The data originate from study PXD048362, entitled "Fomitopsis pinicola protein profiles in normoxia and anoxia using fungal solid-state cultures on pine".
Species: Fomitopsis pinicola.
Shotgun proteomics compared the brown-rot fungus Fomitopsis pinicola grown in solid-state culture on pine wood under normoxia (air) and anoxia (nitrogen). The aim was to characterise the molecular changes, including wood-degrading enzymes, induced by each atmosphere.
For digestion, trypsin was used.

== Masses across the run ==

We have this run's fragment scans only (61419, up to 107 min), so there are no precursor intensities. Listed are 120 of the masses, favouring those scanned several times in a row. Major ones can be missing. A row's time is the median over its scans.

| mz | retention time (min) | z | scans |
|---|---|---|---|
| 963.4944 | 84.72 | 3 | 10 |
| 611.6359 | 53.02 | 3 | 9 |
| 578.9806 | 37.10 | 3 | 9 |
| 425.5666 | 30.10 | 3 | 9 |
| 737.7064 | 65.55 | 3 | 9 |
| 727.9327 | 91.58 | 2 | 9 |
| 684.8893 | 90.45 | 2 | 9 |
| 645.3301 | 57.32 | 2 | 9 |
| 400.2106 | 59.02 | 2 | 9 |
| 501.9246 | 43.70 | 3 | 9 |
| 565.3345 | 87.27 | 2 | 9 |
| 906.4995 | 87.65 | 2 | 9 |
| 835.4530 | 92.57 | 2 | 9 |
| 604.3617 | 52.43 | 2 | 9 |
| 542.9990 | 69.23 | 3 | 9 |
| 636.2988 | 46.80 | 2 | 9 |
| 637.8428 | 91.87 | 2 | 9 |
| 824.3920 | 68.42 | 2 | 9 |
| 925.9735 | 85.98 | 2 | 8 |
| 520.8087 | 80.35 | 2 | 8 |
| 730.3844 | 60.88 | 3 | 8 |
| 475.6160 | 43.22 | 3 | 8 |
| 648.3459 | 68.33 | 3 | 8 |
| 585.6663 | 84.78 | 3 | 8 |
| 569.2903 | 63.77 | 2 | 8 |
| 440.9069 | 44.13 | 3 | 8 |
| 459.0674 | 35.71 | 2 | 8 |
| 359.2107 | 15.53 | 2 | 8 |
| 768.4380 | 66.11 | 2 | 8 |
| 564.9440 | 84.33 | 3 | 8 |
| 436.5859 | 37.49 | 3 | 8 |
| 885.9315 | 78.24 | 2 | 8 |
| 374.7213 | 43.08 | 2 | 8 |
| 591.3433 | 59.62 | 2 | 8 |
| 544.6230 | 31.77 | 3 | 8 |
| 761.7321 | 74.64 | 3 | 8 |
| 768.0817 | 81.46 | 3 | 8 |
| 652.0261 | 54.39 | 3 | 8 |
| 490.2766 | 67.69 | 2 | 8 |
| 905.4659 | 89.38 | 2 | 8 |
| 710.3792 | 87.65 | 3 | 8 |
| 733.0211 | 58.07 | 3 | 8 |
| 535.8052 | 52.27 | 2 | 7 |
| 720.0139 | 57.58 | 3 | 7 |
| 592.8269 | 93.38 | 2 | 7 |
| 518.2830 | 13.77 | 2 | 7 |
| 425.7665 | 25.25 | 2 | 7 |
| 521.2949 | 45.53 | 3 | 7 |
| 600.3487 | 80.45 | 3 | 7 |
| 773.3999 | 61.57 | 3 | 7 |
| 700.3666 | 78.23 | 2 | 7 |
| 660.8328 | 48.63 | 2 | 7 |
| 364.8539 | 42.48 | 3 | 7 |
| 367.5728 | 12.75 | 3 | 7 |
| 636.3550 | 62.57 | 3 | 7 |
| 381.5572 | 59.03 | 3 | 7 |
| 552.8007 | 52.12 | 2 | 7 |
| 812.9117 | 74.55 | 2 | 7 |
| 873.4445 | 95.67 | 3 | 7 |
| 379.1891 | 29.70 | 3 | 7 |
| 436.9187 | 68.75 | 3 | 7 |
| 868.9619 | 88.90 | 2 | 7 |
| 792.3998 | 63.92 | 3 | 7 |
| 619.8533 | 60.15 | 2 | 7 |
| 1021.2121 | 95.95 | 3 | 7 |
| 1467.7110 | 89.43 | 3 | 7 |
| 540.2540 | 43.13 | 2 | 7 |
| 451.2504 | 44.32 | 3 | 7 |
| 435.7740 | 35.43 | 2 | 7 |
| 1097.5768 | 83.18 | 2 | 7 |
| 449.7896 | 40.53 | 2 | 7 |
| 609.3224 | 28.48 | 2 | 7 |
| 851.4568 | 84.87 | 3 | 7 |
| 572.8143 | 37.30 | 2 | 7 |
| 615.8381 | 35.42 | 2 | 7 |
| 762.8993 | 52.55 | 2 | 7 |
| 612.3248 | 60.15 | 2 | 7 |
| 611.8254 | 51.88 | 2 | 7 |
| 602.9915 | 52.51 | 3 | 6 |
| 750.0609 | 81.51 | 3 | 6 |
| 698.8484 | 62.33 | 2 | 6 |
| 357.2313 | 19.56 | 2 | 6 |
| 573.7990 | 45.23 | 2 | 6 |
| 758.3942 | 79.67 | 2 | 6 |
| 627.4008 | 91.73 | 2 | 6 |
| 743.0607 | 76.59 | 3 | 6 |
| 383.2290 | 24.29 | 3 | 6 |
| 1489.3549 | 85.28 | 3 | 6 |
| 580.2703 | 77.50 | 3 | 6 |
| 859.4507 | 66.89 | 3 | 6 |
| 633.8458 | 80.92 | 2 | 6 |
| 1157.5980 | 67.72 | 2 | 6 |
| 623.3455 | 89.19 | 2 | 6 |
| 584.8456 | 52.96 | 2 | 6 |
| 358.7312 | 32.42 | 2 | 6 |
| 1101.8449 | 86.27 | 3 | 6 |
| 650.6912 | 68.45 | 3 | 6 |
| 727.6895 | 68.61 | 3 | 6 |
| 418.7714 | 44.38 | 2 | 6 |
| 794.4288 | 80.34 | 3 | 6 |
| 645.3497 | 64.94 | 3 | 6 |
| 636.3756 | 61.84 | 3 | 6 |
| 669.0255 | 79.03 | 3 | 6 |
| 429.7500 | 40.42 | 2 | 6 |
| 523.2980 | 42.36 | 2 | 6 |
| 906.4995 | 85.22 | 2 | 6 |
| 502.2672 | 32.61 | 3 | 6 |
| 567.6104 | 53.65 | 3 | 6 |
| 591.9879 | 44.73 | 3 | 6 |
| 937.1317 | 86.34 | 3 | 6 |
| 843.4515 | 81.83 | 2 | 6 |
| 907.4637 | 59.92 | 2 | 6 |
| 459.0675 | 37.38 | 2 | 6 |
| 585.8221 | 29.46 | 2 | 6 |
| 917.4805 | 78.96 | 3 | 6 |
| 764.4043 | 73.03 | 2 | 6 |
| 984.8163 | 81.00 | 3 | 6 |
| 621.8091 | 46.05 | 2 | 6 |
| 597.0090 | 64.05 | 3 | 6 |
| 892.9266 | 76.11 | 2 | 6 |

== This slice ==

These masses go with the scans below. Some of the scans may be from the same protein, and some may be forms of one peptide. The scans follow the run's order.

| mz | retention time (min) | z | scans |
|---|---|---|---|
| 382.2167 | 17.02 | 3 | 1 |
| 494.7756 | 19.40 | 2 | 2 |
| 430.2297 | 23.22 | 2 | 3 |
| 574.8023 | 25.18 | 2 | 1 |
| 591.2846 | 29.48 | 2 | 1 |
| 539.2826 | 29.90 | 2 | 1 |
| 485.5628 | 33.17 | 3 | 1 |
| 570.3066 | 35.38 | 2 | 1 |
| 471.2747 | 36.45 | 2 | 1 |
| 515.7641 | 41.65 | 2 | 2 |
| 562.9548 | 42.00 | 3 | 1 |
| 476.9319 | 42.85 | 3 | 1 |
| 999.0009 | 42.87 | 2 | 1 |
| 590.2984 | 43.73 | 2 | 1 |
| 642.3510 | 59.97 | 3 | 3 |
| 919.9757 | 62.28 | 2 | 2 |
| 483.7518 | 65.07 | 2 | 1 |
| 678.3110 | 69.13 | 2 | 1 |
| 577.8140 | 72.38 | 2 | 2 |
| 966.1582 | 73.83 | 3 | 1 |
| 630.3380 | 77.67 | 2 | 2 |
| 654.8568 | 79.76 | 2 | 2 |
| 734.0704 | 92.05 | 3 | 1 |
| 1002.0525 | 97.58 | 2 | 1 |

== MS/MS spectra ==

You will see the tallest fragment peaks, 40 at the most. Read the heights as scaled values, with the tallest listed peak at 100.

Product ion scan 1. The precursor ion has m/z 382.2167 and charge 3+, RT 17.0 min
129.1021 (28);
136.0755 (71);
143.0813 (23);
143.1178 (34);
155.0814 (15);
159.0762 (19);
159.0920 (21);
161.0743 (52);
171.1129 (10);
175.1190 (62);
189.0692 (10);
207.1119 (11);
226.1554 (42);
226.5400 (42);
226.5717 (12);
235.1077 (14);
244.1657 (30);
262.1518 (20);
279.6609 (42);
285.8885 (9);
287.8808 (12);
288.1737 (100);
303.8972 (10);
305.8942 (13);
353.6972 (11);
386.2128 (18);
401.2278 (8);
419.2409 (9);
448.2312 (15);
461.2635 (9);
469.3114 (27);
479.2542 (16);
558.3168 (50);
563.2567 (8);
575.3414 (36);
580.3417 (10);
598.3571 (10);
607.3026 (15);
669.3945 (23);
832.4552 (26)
Candidate peptides:
1) AAGIYAEPKPK: 99%
From: Uncharacterized protein (FOMPIDRAFT_42267, S8F9T3, Fomitopsis schrenkii)
Peak identities:
y2 244.1657
y4 469.3114
y5 598.3571
y6 669.3945
y7 832.4552
b2 143.0813
y1-H2O 129.1021
y2-H2O 226.1554
y5-H2O 580.3417
Imm-Y 136.0755

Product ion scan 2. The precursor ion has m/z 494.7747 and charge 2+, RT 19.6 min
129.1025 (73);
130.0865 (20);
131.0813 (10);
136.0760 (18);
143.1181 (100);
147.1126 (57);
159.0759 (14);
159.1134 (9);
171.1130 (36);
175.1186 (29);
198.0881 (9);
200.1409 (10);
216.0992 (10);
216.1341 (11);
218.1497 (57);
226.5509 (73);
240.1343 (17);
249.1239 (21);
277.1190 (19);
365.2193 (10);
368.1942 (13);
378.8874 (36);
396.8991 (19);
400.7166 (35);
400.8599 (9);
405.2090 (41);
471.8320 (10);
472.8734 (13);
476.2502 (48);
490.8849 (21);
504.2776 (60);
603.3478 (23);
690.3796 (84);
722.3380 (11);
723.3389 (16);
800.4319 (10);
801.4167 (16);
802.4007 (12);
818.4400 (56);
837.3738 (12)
Candidate peptides:
1) AVQSVVTER: 99%
From: Band 7 domain-containing protein (FOMPIDRAFT_1049291, S8E828, Fomitopsis schrenkii)
Peak identities:
y1 175.1186
y3 405.2090
y4 504.2776
y5 603.3478
y6 690.3796
y7 818.4400
b2 171.1130
y7-H2O 800.4319
y7-NH3 801.4167
y7-H2O^2 400.7166
b4-H2O 368.1942
a2 143.1181
int(QS-H2O) 198.0881
int(QS) 216.0992

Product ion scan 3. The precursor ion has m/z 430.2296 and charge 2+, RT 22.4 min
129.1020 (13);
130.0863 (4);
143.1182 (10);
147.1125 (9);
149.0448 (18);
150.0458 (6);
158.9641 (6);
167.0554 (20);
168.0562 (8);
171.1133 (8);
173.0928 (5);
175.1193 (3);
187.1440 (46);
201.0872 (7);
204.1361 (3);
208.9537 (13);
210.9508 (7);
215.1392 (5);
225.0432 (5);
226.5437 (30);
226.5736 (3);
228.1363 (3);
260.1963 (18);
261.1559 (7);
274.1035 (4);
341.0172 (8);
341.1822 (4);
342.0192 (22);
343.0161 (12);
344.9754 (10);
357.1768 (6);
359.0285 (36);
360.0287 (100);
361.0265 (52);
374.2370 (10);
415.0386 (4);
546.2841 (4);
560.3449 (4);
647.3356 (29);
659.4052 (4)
Candidate peptides:
1) GVEAEIGGK: 85%
2) anything else: 15%
From: Glycogen debranching enzyme (DAEQUDRAFT_697842, A0A165LZL5, Daedalea quercina)
Peak identities:
y1 147.1125
y2 204.1361
y3 261.1559
y4 374.2370
b4 357.1768
y1-NH3 130.0863
a2 129.1020

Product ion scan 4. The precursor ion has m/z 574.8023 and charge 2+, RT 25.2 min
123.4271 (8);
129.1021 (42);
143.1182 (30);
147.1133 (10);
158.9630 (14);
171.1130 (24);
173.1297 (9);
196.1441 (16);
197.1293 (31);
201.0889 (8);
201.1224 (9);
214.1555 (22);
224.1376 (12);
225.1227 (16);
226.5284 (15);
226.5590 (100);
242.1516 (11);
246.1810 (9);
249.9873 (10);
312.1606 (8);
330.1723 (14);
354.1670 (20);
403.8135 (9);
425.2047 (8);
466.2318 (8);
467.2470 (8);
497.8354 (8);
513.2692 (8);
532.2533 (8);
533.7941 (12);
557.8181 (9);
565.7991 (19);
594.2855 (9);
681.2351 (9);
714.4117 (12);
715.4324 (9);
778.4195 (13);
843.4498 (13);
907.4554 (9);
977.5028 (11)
Candidate peptides:
1) QLEALQTM[+15.9949]AK: 99%
From: Band 7 domain-containing protein (FOMPIDRAFT_1049291, S8E828, Fomitopsis schrenkii)
Peak identities:
y1 147.1133
y4 466.2318
y5 594.2855
y7 778.4195
y8 907.4554
b2 242.1516
y1-H2O 129.1021
y2-NH3 201.1224
y7-CH4SO 714.4117
b2-H2O 224.1376
b2-NH3 225.1227
b3-NH3 354.1670
b4-NH3 425.2047
a2 214.1555
precursor-H2O^2 565.7991

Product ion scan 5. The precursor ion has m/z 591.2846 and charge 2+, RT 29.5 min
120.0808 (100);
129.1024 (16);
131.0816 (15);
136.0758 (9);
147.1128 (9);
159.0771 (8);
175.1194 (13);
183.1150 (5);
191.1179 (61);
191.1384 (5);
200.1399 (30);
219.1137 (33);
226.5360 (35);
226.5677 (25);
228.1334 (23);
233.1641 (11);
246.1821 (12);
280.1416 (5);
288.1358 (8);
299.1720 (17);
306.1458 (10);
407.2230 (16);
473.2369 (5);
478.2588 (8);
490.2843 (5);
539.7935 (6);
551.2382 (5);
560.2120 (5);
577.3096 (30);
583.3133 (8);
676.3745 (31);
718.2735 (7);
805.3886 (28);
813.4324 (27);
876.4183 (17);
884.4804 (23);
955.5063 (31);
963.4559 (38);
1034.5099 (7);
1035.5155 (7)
Candidate peptides:
1) FASAGC[+57.0215]DNLVK: 99%
From: Uncharacterized protein (FOMPIDRAFT_1169708, S8DP92, Fomitopsis schrenkii)
Peak identities:
y1 147.1128
y2 246.1821
y7 805.3886
y8 876.4183
y9 963.4559
b2 219.1137
b3 306.1458
y1-H2O 129.1024
b3-H2O 288.1358
a2 191.1179
int(AS-CO) 131.0816
int(AS) 159.0771
int(NL-CO) 200.1399
int(NL) 228.1334
Imm-F 120.0808

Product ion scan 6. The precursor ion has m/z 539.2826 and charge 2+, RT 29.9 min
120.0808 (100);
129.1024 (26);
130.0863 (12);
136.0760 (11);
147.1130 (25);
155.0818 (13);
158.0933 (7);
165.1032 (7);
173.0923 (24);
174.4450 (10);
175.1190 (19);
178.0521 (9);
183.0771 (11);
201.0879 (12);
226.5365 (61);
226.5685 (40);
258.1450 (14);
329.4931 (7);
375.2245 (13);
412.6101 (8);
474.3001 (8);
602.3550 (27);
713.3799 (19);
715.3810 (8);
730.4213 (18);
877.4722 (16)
Candidate peptides:
1) EAFQQVVEK: 99%
From: Ras-domain-containing protein (FOMPIDRAFT_1025420, S8DUR2, Fomitopsis schrenkii)
Peak identities:
y1 147.1130
y3 375.2245
y4 474.3001
y5 602.3550
y6 730.4213
y7 877.4722
b2 201.0879
y1-H2O 129.1024
y1-NH3 130.0863
y2-H2O 258.1450
y6-NH3 713.3799
b2-H2O 183.0771
a2 173.0923
Imm-F 120.0808

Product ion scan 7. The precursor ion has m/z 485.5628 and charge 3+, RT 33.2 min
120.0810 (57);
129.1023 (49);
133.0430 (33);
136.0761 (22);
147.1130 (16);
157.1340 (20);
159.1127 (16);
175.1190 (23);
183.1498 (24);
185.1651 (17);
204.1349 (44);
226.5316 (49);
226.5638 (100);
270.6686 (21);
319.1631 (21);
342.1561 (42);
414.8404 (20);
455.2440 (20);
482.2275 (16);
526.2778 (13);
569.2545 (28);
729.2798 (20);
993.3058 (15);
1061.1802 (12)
Candidate peptides:
1) FGHILASC[+57.0215]SYDGK: 99%
From: Uncharacterized protein (FOMPIDRAFT_1169708, S8DP92, Fomitopsis schrenkii)
Peak identities:
y1 147.1130
y2 204.1349
y3 319.1631
y4 482.2275
y5 569.2545
y6 729.2798
b3 342.1561
b4 455.2440
y1-H2O 129.1023
Imm-F 120.0810
Imm-C(cam) 133.0430
Imm-Y 136.0761

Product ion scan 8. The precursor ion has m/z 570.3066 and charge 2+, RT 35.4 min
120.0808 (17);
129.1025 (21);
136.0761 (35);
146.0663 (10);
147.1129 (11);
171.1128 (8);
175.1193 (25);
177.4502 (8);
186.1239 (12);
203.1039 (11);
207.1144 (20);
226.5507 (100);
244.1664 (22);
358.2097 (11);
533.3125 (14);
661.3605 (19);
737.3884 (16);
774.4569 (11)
Candidate peptides:
1) TTYLQTVASR: 99%
From: F-box domain-containing protein (FOMPIDRAFT_1024806, S8DYH9, Fomitopsis schrenkii)
Peak identities:
y1 175.1193
y5 533.3125
y6 661.3605
y7 774.4569
b2 203.1039
Imm-Y 136.0761

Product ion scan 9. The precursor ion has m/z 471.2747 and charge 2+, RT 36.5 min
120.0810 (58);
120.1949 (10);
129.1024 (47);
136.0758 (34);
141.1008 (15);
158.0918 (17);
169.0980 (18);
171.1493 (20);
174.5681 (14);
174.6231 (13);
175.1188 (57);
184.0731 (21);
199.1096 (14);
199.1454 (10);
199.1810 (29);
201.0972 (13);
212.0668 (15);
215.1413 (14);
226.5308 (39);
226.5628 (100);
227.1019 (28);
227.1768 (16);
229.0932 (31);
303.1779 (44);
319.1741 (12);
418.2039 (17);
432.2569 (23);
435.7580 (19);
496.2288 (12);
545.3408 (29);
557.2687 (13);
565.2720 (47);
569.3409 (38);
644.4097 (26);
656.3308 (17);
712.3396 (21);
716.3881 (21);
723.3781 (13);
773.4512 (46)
Candidate peptides:
1) APEVLLGSR: 99%
From: Cyclin-dependent kinase 1 (DAEQUDRAFT_730450, A0A165MZQ5, Daedalea quercina)
Peak identities:
y1 175.1188
y3 319.1741
y4 432.2569
y5 545.3408
y6 644.4097
y7 773.4512
y8^2 435.7580
b2 169.0980
y1-NH3 158.0918
a2 141.1008
Further peaks fit a co-eluting peptide: NNFFDGAR (2+), giving b2 229.0932, y3 303.1779, y4 418.2039, y5 565.2720, y6 712.3396

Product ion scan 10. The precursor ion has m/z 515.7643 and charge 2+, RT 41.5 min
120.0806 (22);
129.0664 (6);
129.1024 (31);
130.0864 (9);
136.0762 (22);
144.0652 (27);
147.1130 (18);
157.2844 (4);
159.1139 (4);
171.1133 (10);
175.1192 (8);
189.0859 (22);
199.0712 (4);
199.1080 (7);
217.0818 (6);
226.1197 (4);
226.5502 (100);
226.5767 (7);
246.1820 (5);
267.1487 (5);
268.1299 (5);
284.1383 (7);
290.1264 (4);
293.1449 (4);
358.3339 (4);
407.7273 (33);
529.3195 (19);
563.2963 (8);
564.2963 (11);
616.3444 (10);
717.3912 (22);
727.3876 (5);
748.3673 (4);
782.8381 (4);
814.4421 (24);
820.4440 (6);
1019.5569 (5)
Candidate peptides:
1) DTPTSPWVK: 95%
From: Uncharacterized protein (FOMPIDRAFT_1169708, S8DP92, Fomitopsis schrenkii)
Peak identities:
y1 147.1130
y2 246.1820
y4 529.3195
y5 616.3444
y6 717.3912
y7 814.4421
y7^2 407.7273
b2 217.0818
y1-H2O 129.1024
y1-NH3 130.0864
b2-H2O 199.0712
a2 189.0859

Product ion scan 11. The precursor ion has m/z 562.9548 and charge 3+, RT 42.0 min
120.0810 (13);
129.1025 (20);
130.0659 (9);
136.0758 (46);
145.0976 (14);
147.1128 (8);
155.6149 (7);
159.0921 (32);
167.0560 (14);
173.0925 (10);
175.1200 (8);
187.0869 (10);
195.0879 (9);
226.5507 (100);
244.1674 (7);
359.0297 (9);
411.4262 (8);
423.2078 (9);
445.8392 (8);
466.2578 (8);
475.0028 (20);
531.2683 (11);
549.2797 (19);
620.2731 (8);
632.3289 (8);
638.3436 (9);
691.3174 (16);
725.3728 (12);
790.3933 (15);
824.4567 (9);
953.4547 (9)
Candidate peptides:
1) GHTGPVWQVSWAHPK: 99%
From: Uncharacterized protein (FOMPIDRAFT_1169708, S8DP92, Fomitopsis schrenkii)
Peak identities:
y1 147.1128
y2 244.1674
y5 638.3436
y6 725.3728
y7 824.4567
b2 195.0879
b6 549.2797
y1-H2O 129.1025
b6-H2O 531.2683
b8-H2O^2 423.2078
Imm-W 159.0921

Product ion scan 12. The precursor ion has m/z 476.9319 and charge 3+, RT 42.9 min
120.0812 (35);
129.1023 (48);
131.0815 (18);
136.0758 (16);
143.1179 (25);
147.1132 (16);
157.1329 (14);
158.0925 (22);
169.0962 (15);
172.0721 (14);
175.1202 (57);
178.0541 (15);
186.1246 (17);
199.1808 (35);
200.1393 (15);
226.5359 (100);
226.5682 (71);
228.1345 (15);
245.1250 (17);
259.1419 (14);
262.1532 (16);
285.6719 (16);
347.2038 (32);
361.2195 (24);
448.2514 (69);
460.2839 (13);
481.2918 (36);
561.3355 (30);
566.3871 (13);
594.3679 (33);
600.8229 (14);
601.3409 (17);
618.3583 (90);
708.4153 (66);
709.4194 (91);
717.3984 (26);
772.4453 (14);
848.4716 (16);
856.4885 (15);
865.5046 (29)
Candidate peptides:
1) NLNKEIEQITAR: 90%
From: USP domain-containing protein (FOMPIDRAFT_1028755, S8FQD5, Fomitopsis schrenkii)
Peak identities:
y1 175.1202
y3 347.2038
y4 460.2839
y6 717.3984
y10^2 601.3409
b2 228.1345
y1-NH3 158.0925
y5-H2O^2 285.6719
a2 200.1393
Further peaks fit a co-eluting peptide: GVRPAINVGLSVSR (3+), giving y2 262.1532, y3 361.2195, y4 448.2514, b5 481.2918, y5 561.3355, y6 618.3583, b7 708.4153

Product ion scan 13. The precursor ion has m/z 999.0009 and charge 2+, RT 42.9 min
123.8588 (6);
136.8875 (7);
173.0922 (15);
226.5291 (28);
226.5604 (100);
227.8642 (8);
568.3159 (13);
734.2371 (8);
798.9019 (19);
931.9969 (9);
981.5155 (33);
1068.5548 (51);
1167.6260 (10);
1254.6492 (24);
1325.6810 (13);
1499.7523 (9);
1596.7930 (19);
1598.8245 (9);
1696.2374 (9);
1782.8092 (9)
Candidate peptides:
1) TALDPSSASVSPTSGAPAPAGR: 90%
From: Uncharacterized protein (FOMPIDRAFT_1169708, S8DP92, Fomitopsis schrenkii)
Peak identities:
y6 568.3159
y11 981.5155
y12 1068.5548
y13 1167.6260
y14 1254.6492
y15 1325.6810
y17 1499.7523
y18 1596.7930
y18^2 798.9019
b2 173.0922

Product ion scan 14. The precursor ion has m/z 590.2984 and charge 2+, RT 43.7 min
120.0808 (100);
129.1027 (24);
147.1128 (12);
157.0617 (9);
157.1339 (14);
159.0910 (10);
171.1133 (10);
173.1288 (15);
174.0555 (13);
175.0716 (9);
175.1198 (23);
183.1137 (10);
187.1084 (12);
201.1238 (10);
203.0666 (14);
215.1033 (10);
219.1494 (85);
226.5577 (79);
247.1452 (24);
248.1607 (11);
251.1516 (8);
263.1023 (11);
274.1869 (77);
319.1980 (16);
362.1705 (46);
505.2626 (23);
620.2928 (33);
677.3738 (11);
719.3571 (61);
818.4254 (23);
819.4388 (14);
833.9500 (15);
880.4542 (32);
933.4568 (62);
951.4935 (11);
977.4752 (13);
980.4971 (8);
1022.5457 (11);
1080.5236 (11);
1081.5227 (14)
Candidate peptides:
1) VFDVVDGEATK: 99%
From: Uncharacterized protein (FOMPIDRAFT_1169708, S8DP92, Fomitopsis schrenkii)
Peak identities:
y1 147.1128
y2 248.1607
y3 319.1980
y5 505.2626
y6 620.2928
y7 719.3571
y8 818.4254
y9 933.4568
y10 1080.5236
b2 247.1452
b3 362.1705
y1-H2O 129.1027
a2 219.1494
int(DV-CO) 187.1084
int(DV) 215.1033
int(FD) 263.1023
Imm-F 120.0808
y10 iso1 1081.5227

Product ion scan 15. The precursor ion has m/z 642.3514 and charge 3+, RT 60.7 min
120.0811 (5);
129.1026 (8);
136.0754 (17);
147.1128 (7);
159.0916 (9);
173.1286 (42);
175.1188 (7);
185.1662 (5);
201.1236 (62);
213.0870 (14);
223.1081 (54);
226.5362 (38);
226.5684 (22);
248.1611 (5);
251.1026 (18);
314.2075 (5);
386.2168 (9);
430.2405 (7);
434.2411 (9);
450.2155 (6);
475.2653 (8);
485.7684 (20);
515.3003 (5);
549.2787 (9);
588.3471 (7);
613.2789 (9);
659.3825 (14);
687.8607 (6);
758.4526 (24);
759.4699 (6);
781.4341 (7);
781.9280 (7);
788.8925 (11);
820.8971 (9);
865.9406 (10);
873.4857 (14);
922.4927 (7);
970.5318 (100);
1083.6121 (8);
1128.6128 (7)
Candidate peptides:
1) SYIATASQDKTVLIWTK: 90%
From: Uncharacterized protein (FOMPIDRAFT_1169708, S8DP92, Fomitopsis schrenkii)
Peak identities:
y1 147.1128
y2 248.1611
y3 434.2411
y6 759.4699
y14^2 781.4341
b2 251.1026
y1-H2O 129.1026
a2 223.1081
Imm-Y 136.0754
Imm-W 159.0916
Further peaks fit a co-eluting peptide: TVIPDVAINSVR (2+), giving y1 175.1188, b2 201.1236, b3 314.2075, y4 475.2653, y5 588.3471, y6 659.3825, y7 758.4526, y8 873.4857, y9 970.5318, y10 1083.6121

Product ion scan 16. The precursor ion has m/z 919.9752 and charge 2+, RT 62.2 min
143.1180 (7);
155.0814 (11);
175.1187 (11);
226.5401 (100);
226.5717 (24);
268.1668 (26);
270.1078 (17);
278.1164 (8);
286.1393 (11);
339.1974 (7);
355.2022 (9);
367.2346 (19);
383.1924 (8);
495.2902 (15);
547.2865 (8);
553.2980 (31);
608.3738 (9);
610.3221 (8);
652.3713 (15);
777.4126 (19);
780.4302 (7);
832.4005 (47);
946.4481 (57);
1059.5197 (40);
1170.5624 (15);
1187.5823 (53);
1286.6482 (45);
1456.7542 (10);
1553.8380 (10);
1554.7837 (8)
Candidate peptides:
1) AVDPGLVQINPC[+57.0215]TEAVR: 99%
From: Band 7 domain-containing protein (FOMPIDRAFT_1049291, S8E828, Fomitopsis schrenkii)
Peak identities:
y1 175.1187
y7 832.4005
y8 946.4481
y9 1059.5197
y10 1187.5823
y11 1286.6482
y13 1456.7542
y14 1553.8380
y14^2 777.4126
b3 286.1393
b4 383.1924
b6 553.2980
b7 652.3713
b8 780.4302
y10-NH3 1170.5624
a2 143.1180
int(PG) 155.0814
int(PGL) 268.1668
int(DPG) 270.1078
int(PGLV) 367.2346
int(PGLVQ) 495.2902
int(PGLVQI) 608.3738

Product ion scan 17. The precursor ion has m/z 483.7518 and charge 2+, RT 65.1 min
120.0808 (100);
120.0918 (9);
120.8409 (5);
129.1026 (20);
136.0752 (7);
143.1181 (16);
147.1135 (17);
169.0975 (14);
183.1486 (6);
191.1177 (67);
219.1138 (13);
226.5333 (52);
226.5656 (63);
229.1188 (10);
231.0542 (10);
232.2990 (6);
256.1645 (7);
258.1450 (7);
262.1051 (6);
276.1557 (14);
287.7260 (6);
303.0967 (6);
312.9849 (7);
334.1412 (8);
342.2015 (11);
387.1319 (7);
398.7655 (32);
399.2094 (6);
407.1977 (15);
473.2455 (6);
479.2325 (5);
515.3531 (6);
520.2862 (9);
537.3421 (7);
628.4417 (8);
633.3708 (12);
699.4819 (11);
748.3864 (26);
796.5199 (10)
Candidate peptides:
1) AFDLLMEK: 99%
From: Actin-like ATPase domain-containing protein (DAEQUDRAFT_674843, A0A165N4L9, Daedalea quercina)
Peak identities:
y1 147.1135
y2 276.1557
y3 407.1977
y4 520.2862
y5 633.3708
y6 748.3864
b2 219.1138
b3 334.1412
y1-H2O 129.1026
y2-H2O 258.1450
a2 191.1177
int(DL) 229.1188
int(DLL) 342.2015
int(DLLM) 473.2455
Imm-F 120.0808

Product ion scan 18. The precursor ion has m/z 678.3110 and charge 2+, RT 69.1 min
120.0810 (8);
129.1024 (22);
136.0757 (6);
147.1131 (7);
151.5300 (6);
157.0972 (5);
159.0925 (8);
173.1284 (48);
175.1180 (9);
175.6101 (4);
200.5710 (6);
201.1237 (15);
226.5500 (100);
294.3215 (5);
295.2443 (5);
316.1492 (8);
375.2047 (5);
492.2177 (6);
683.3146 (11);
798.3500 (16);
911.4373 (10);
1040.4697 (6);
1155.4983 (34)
Candidate peptides:
1) TVDELDTMFER: 99%
From: General substrate transporter (DAEQUDRAFT_735380, A0A165TMI3, Daedalea quercina)
Peak identities:
y1 175.1180
y5 683.3146
y6 798.3500
y7 911.4373
y8 1040.4697
y9 1155.4983
b2 201.1237
b3 316.1492
a2 173.1284
Imm-F 120.0810

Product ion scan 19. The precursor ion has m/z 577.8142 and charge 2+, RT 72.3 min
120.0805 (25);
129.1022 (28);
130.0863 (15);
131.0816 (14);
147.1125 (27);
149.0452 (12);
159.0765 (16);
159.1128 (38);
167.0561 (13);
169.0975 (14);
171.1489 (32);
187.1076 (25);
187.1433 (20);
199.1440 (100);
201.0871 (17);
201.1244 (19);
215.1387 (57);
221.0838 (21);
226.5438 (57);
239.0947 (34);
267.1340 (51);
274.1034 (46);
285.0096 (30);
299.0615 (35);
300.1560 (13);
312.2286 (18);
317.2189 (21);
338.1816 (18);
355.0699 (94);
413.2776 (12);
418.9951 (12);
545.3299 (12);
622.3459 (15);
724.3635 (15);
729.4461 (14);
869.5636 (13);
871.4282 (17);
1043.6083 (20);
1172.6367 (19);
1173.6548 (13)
Candidate peptides:
1) GLIFISADYR: 90%
From: Uncharacterized protein (FOMPIDRAFT_42267, S8F9T3, Fomitopsis schrenkii)
Peak identities:
y2 338.1816
y6 724.3635
y7 871.4282
Imm-F 120.0805
Further peaks fit a co-eluting peptide: VSADIAEADKAILDGLK (3+), giving y1 147.1125, b2 187.1076, y3 317.2189, y5 545.3299, y7 729.4461, y10 1043.6083

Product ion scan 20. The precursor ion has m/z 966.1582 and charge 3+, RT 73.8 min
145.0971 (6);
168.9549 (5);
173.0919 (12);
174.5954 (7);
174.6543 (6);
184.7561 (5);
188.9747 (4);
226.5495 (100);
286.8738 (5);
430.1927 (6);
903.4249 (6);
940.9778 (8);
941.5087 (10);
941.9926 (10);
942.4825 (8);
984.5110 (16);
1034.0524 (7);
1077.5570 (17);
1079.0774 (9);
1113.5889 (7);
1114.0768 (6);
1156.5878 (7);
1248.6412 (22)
Candidate peptides:
1) TALDPSSASVSPTSGAPAPAGRFPDVVWR: 90%
From: Uncharacterized protein (FOMPIDRAFT_1169708, S8DP92, Fomitopsis schrenkii)
Peak identities:
y18^2 940.9778
y19^2 984.5110
y20^2 1034.0524
y21^2 1077.5570
y23^2 1156.5878
y25^2 1248.6412
b2 173.0919
y9-H2O 1113.5889
a2 145.0971
int(PSSAS) 430.1927

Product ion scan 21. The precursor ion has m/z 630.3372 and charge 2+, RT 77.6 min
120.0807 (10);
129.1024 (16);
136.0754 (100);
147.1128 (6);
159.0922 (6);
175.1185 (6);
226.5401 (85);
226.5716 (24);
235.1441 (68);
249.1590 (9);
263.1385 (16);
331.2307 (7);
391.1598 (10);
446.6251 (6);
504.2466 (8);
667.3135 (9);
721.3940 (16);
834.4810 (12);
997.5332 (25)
Candidate peptides:
1) YVYLDQFLAK: 99%
From: USP domain-containing protein (FOMPIDRAFT_1028755, S8FQD5, Fomitopsis schrenkii)
Peak identities:
y1 147.1128
y3 331.2307
y6 721.3940
y7 834.4810
y8 997.5332
b2 263.1385
y1-H2O 129.1024
a2 235.1441
int(DQF) 391.1598
int(LDQF) 504.2466
Imm-F 120.0807
Imm-Y 136.0754

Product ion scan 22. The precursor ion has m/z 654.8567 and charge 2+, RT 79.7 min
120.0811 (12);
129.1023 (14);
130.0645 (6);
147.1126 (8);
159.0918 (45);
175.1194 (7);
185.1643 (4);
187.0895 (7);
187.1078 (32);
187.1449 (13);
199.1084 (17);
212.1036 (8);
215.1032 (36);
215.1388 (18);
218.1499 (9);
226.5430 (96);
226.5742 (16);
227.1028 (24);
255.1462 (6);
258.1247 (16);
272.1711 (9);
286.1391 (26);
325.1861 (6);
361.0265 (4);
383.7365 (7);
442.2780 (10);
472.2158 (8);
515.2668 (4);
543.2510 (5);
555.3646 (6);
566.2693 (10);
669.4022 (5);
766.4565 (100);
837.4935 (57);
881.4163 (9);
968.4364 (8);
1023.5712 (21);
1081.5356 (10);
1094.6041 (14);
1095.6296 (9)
Candidate peptides:
1) DVAWAPNIGLPR: 99%
From: Uncharacterized protein (FOMPIDRAFT_1169708, S8DP92, Fomitopsis schrenkii)
Peak identities:
y1 175.1194
y2 272.1711
y4 442.2780
y5 555.3646
y6 669.4022
y7 766.4565
y7^2 383.7365
y8 837.4935
y9 1023.5712
y10 1094.6041
b2 215.1032
b3 286.1391
b4 472.2158
b5 543.2510
y2-NH3 255.1462
a2 187.1078
int(PN) 212.1036
int(AW) 258.1247
int(PNI) 325.1861
Imm-W 159.0918

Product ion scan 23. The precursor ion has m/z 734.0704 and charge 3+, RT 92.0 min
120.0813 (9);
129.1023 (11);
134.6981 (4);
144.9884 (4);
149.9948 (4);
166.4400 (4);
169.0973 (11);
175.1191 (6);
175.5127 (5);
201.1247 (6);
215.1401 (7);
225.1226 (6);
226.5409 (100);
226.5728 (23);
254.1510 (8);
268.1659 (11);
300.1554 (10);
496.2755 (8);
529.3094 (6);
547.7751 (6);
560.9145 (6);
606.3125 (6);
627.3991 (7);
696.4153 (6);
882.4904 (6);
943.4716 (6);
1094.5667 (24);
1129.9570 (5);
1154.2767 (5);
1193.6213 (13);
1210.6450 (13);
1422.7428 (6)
Candidate peptides:
1) ELGVPAVLDIVPDADHGLITR: 90%
From: Uncharacterized protein (FOMPIDRAFT_42267, S8F9T3, Fomitopsis schrenkii)
Peak identities:
y1 175.1191
y6 696.4153
y8 882.4904
y10 1094.5667
y10^2 547.7751
y11 1193.6213
b3 300.1554
b5 496.2755
b2-H2O 225.1226
a2 215.1401
int(GVP) 254.1510
int(VPA) 268.1659

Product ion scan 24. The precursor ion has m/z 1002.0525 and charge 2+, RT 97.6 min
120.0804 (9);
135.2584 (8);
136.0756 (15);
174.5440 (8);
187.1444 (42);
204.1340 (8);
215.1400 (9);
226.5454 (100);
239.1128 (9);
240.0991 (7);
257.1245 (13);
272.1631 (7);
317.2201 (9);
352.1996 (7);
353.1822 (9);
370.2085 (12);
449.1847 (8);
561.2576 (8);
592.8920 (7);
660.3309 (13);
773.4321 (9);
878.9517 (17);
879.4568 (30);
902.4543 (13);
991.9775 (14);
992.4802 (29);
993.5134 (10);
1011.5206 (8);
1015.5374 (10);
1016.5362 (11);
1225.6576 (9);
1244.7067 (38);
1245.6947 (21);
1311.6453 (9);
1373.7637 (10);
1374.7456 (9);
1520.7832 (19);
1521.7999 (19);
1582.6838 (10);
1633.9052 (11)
Candidate peptides:
1) QQIIFEPSEVVAFQLVR: 90%
From: USP domain-containing protein (FOMPIDRAFT_1028755, S8FQD5, Fomitopsis schrenkii)
Peak identities:
y11 1244.7067
y12 1373.7637
y14 1633.9052
b2 257.1245
b3 370.2085
b2-H2O 239.1128
b2-NH3 240.0991
b3-H2O 352.1996
b3-NH3 353.1822
Imm-F 120.0804

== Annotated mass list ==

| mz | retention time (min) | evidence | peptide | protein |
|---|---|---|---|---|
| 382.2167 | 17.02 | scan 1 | AAGIYAEPKPK | Uncharacterized protein (S8F9T3) |
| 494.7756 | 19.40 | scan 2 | AVQSVVTER | Band 7 domain-containing protein (S8E828) |
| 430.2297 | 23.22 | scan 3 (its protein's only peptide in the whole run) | GVEAEIGGK | Glycogen debranching enzyme (A0A165LZL5) (rests on one peptide) |
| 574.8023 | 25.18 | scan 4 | QLEALQTM[+15.9949]AK | Band 7 domain-containing protein (S8E828) |
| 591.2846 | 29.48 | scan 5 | FASAGC[+57.0215]DNLVK | Uncharacterized protein (S8DP92) |
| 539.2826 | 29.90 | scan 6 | EAFQQVVEK | Ras-domain-containing protein (S8DUR2) |
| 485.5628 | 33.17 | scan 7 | FGHILASC[+57.0215]SYDGK | Uncharacterized protein (S8DP92) |
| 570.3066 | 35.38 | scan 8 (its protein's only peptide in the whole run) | TTYLQTVASR | F-box domain-containing protein (S8DYH9) (rests on one peptide) |
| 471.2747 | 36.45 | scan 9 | APEVLLGSR | Cyclin-dependent kinase 1 (A0A165MZQ5) |
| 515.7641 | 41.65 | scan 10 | DTPTSPWVK | Uncharacterized protein (S8DP92) |
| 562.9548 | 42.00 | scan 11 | GHTGPVWQVSWAHPK | Uncharacterized protein (S8DP92) |
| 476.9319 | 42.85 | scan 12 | NLNKEIEQITAR | USP domain-containing protein (S8FQD5) |
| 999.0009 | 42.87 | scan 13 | TALDPSSASVSPTSGAPAPAGR | Uncharacterized protein (S8DP92) |
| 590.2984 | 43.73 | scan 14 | VFDVVDGEATK | Uncharacterized protein (S8DP92) |
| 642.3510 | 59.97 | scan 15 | SYIATASQDKTVLIWTK | Uncharacterized protein (S8DP92) |
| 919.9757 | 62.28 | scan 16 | AVDPGLVQINPC[+57.0215]TEAVR | Band 7 domain-containing protein (S8E828) |
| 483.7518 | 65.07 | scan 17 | AFDLLMEK | Actin-like ATPase domain-containing protein (A0A165N4L9) |
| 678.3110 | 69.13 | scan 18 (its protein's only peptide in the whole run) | TVDELDTMFER | General substrate transporter (A0A165TMI3) (rests on one peptide) |
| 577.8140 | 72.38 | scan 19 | GLIFISADYR | Uncharacterized protein (S8F9T3) |
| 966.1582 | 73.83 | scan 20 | TALDPSSASVSPTSGAPAPAGRFPDVVWR | Uncharacterized protein (S8DP92) |
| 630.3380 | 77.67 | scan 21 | YVYLDQFLAK | USP domain-containing protein (S8FQD5) |
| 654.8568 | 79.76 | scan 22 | DVAWAPNIGLPR | Uncharacterized protein (S8DP92) |
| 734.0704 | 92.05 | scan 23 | ELGVPAVLDIVPDADHGLITR | Uncharacterized protein (S8F9T3) |
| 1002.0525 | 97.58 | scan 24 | QQIIFEPSEVVAFQLVR | USP domain-containing protein (S8FQD5) |

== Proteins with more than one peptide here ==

- Scans 1, 19 and 23: 3 peptides of Uncharacterized protein (FOMPIDRAFT_42267, S8F9T3, Fomitopsis schrenkii). These scans cover residues 65-74, 130-140 and 291-311 of its 338 residues.
- Scans 2, 4 and 16: 3 peptides of Band 7 domain-containing protein (FOMPIDRAFT_1049291, S8E828, Fomitopsis schrenkii). These scans cover residues 117-133, 200-208 and 292-301 of its 358 residues.
- Scans 5, 7, 10, 11, 13, 14, 15, 20 and 22: 9 peptides of Uncharacterized protein (FOMPIDRAFT_1169708, S8DP92, Fomitopsis schrenkii). These scans cover residues 25-35, 43-70, 183-193 and 219-285 of its 323 residues.
- Scans 12, 21 and 24: 3 peptides of USP domain-containing protein (FOMPIDRAFT_1028755, S8FQD5, Fomitopsis schrenkii). These scans cover residues 367-383, 408-417 and 431-442 of its 681 residues.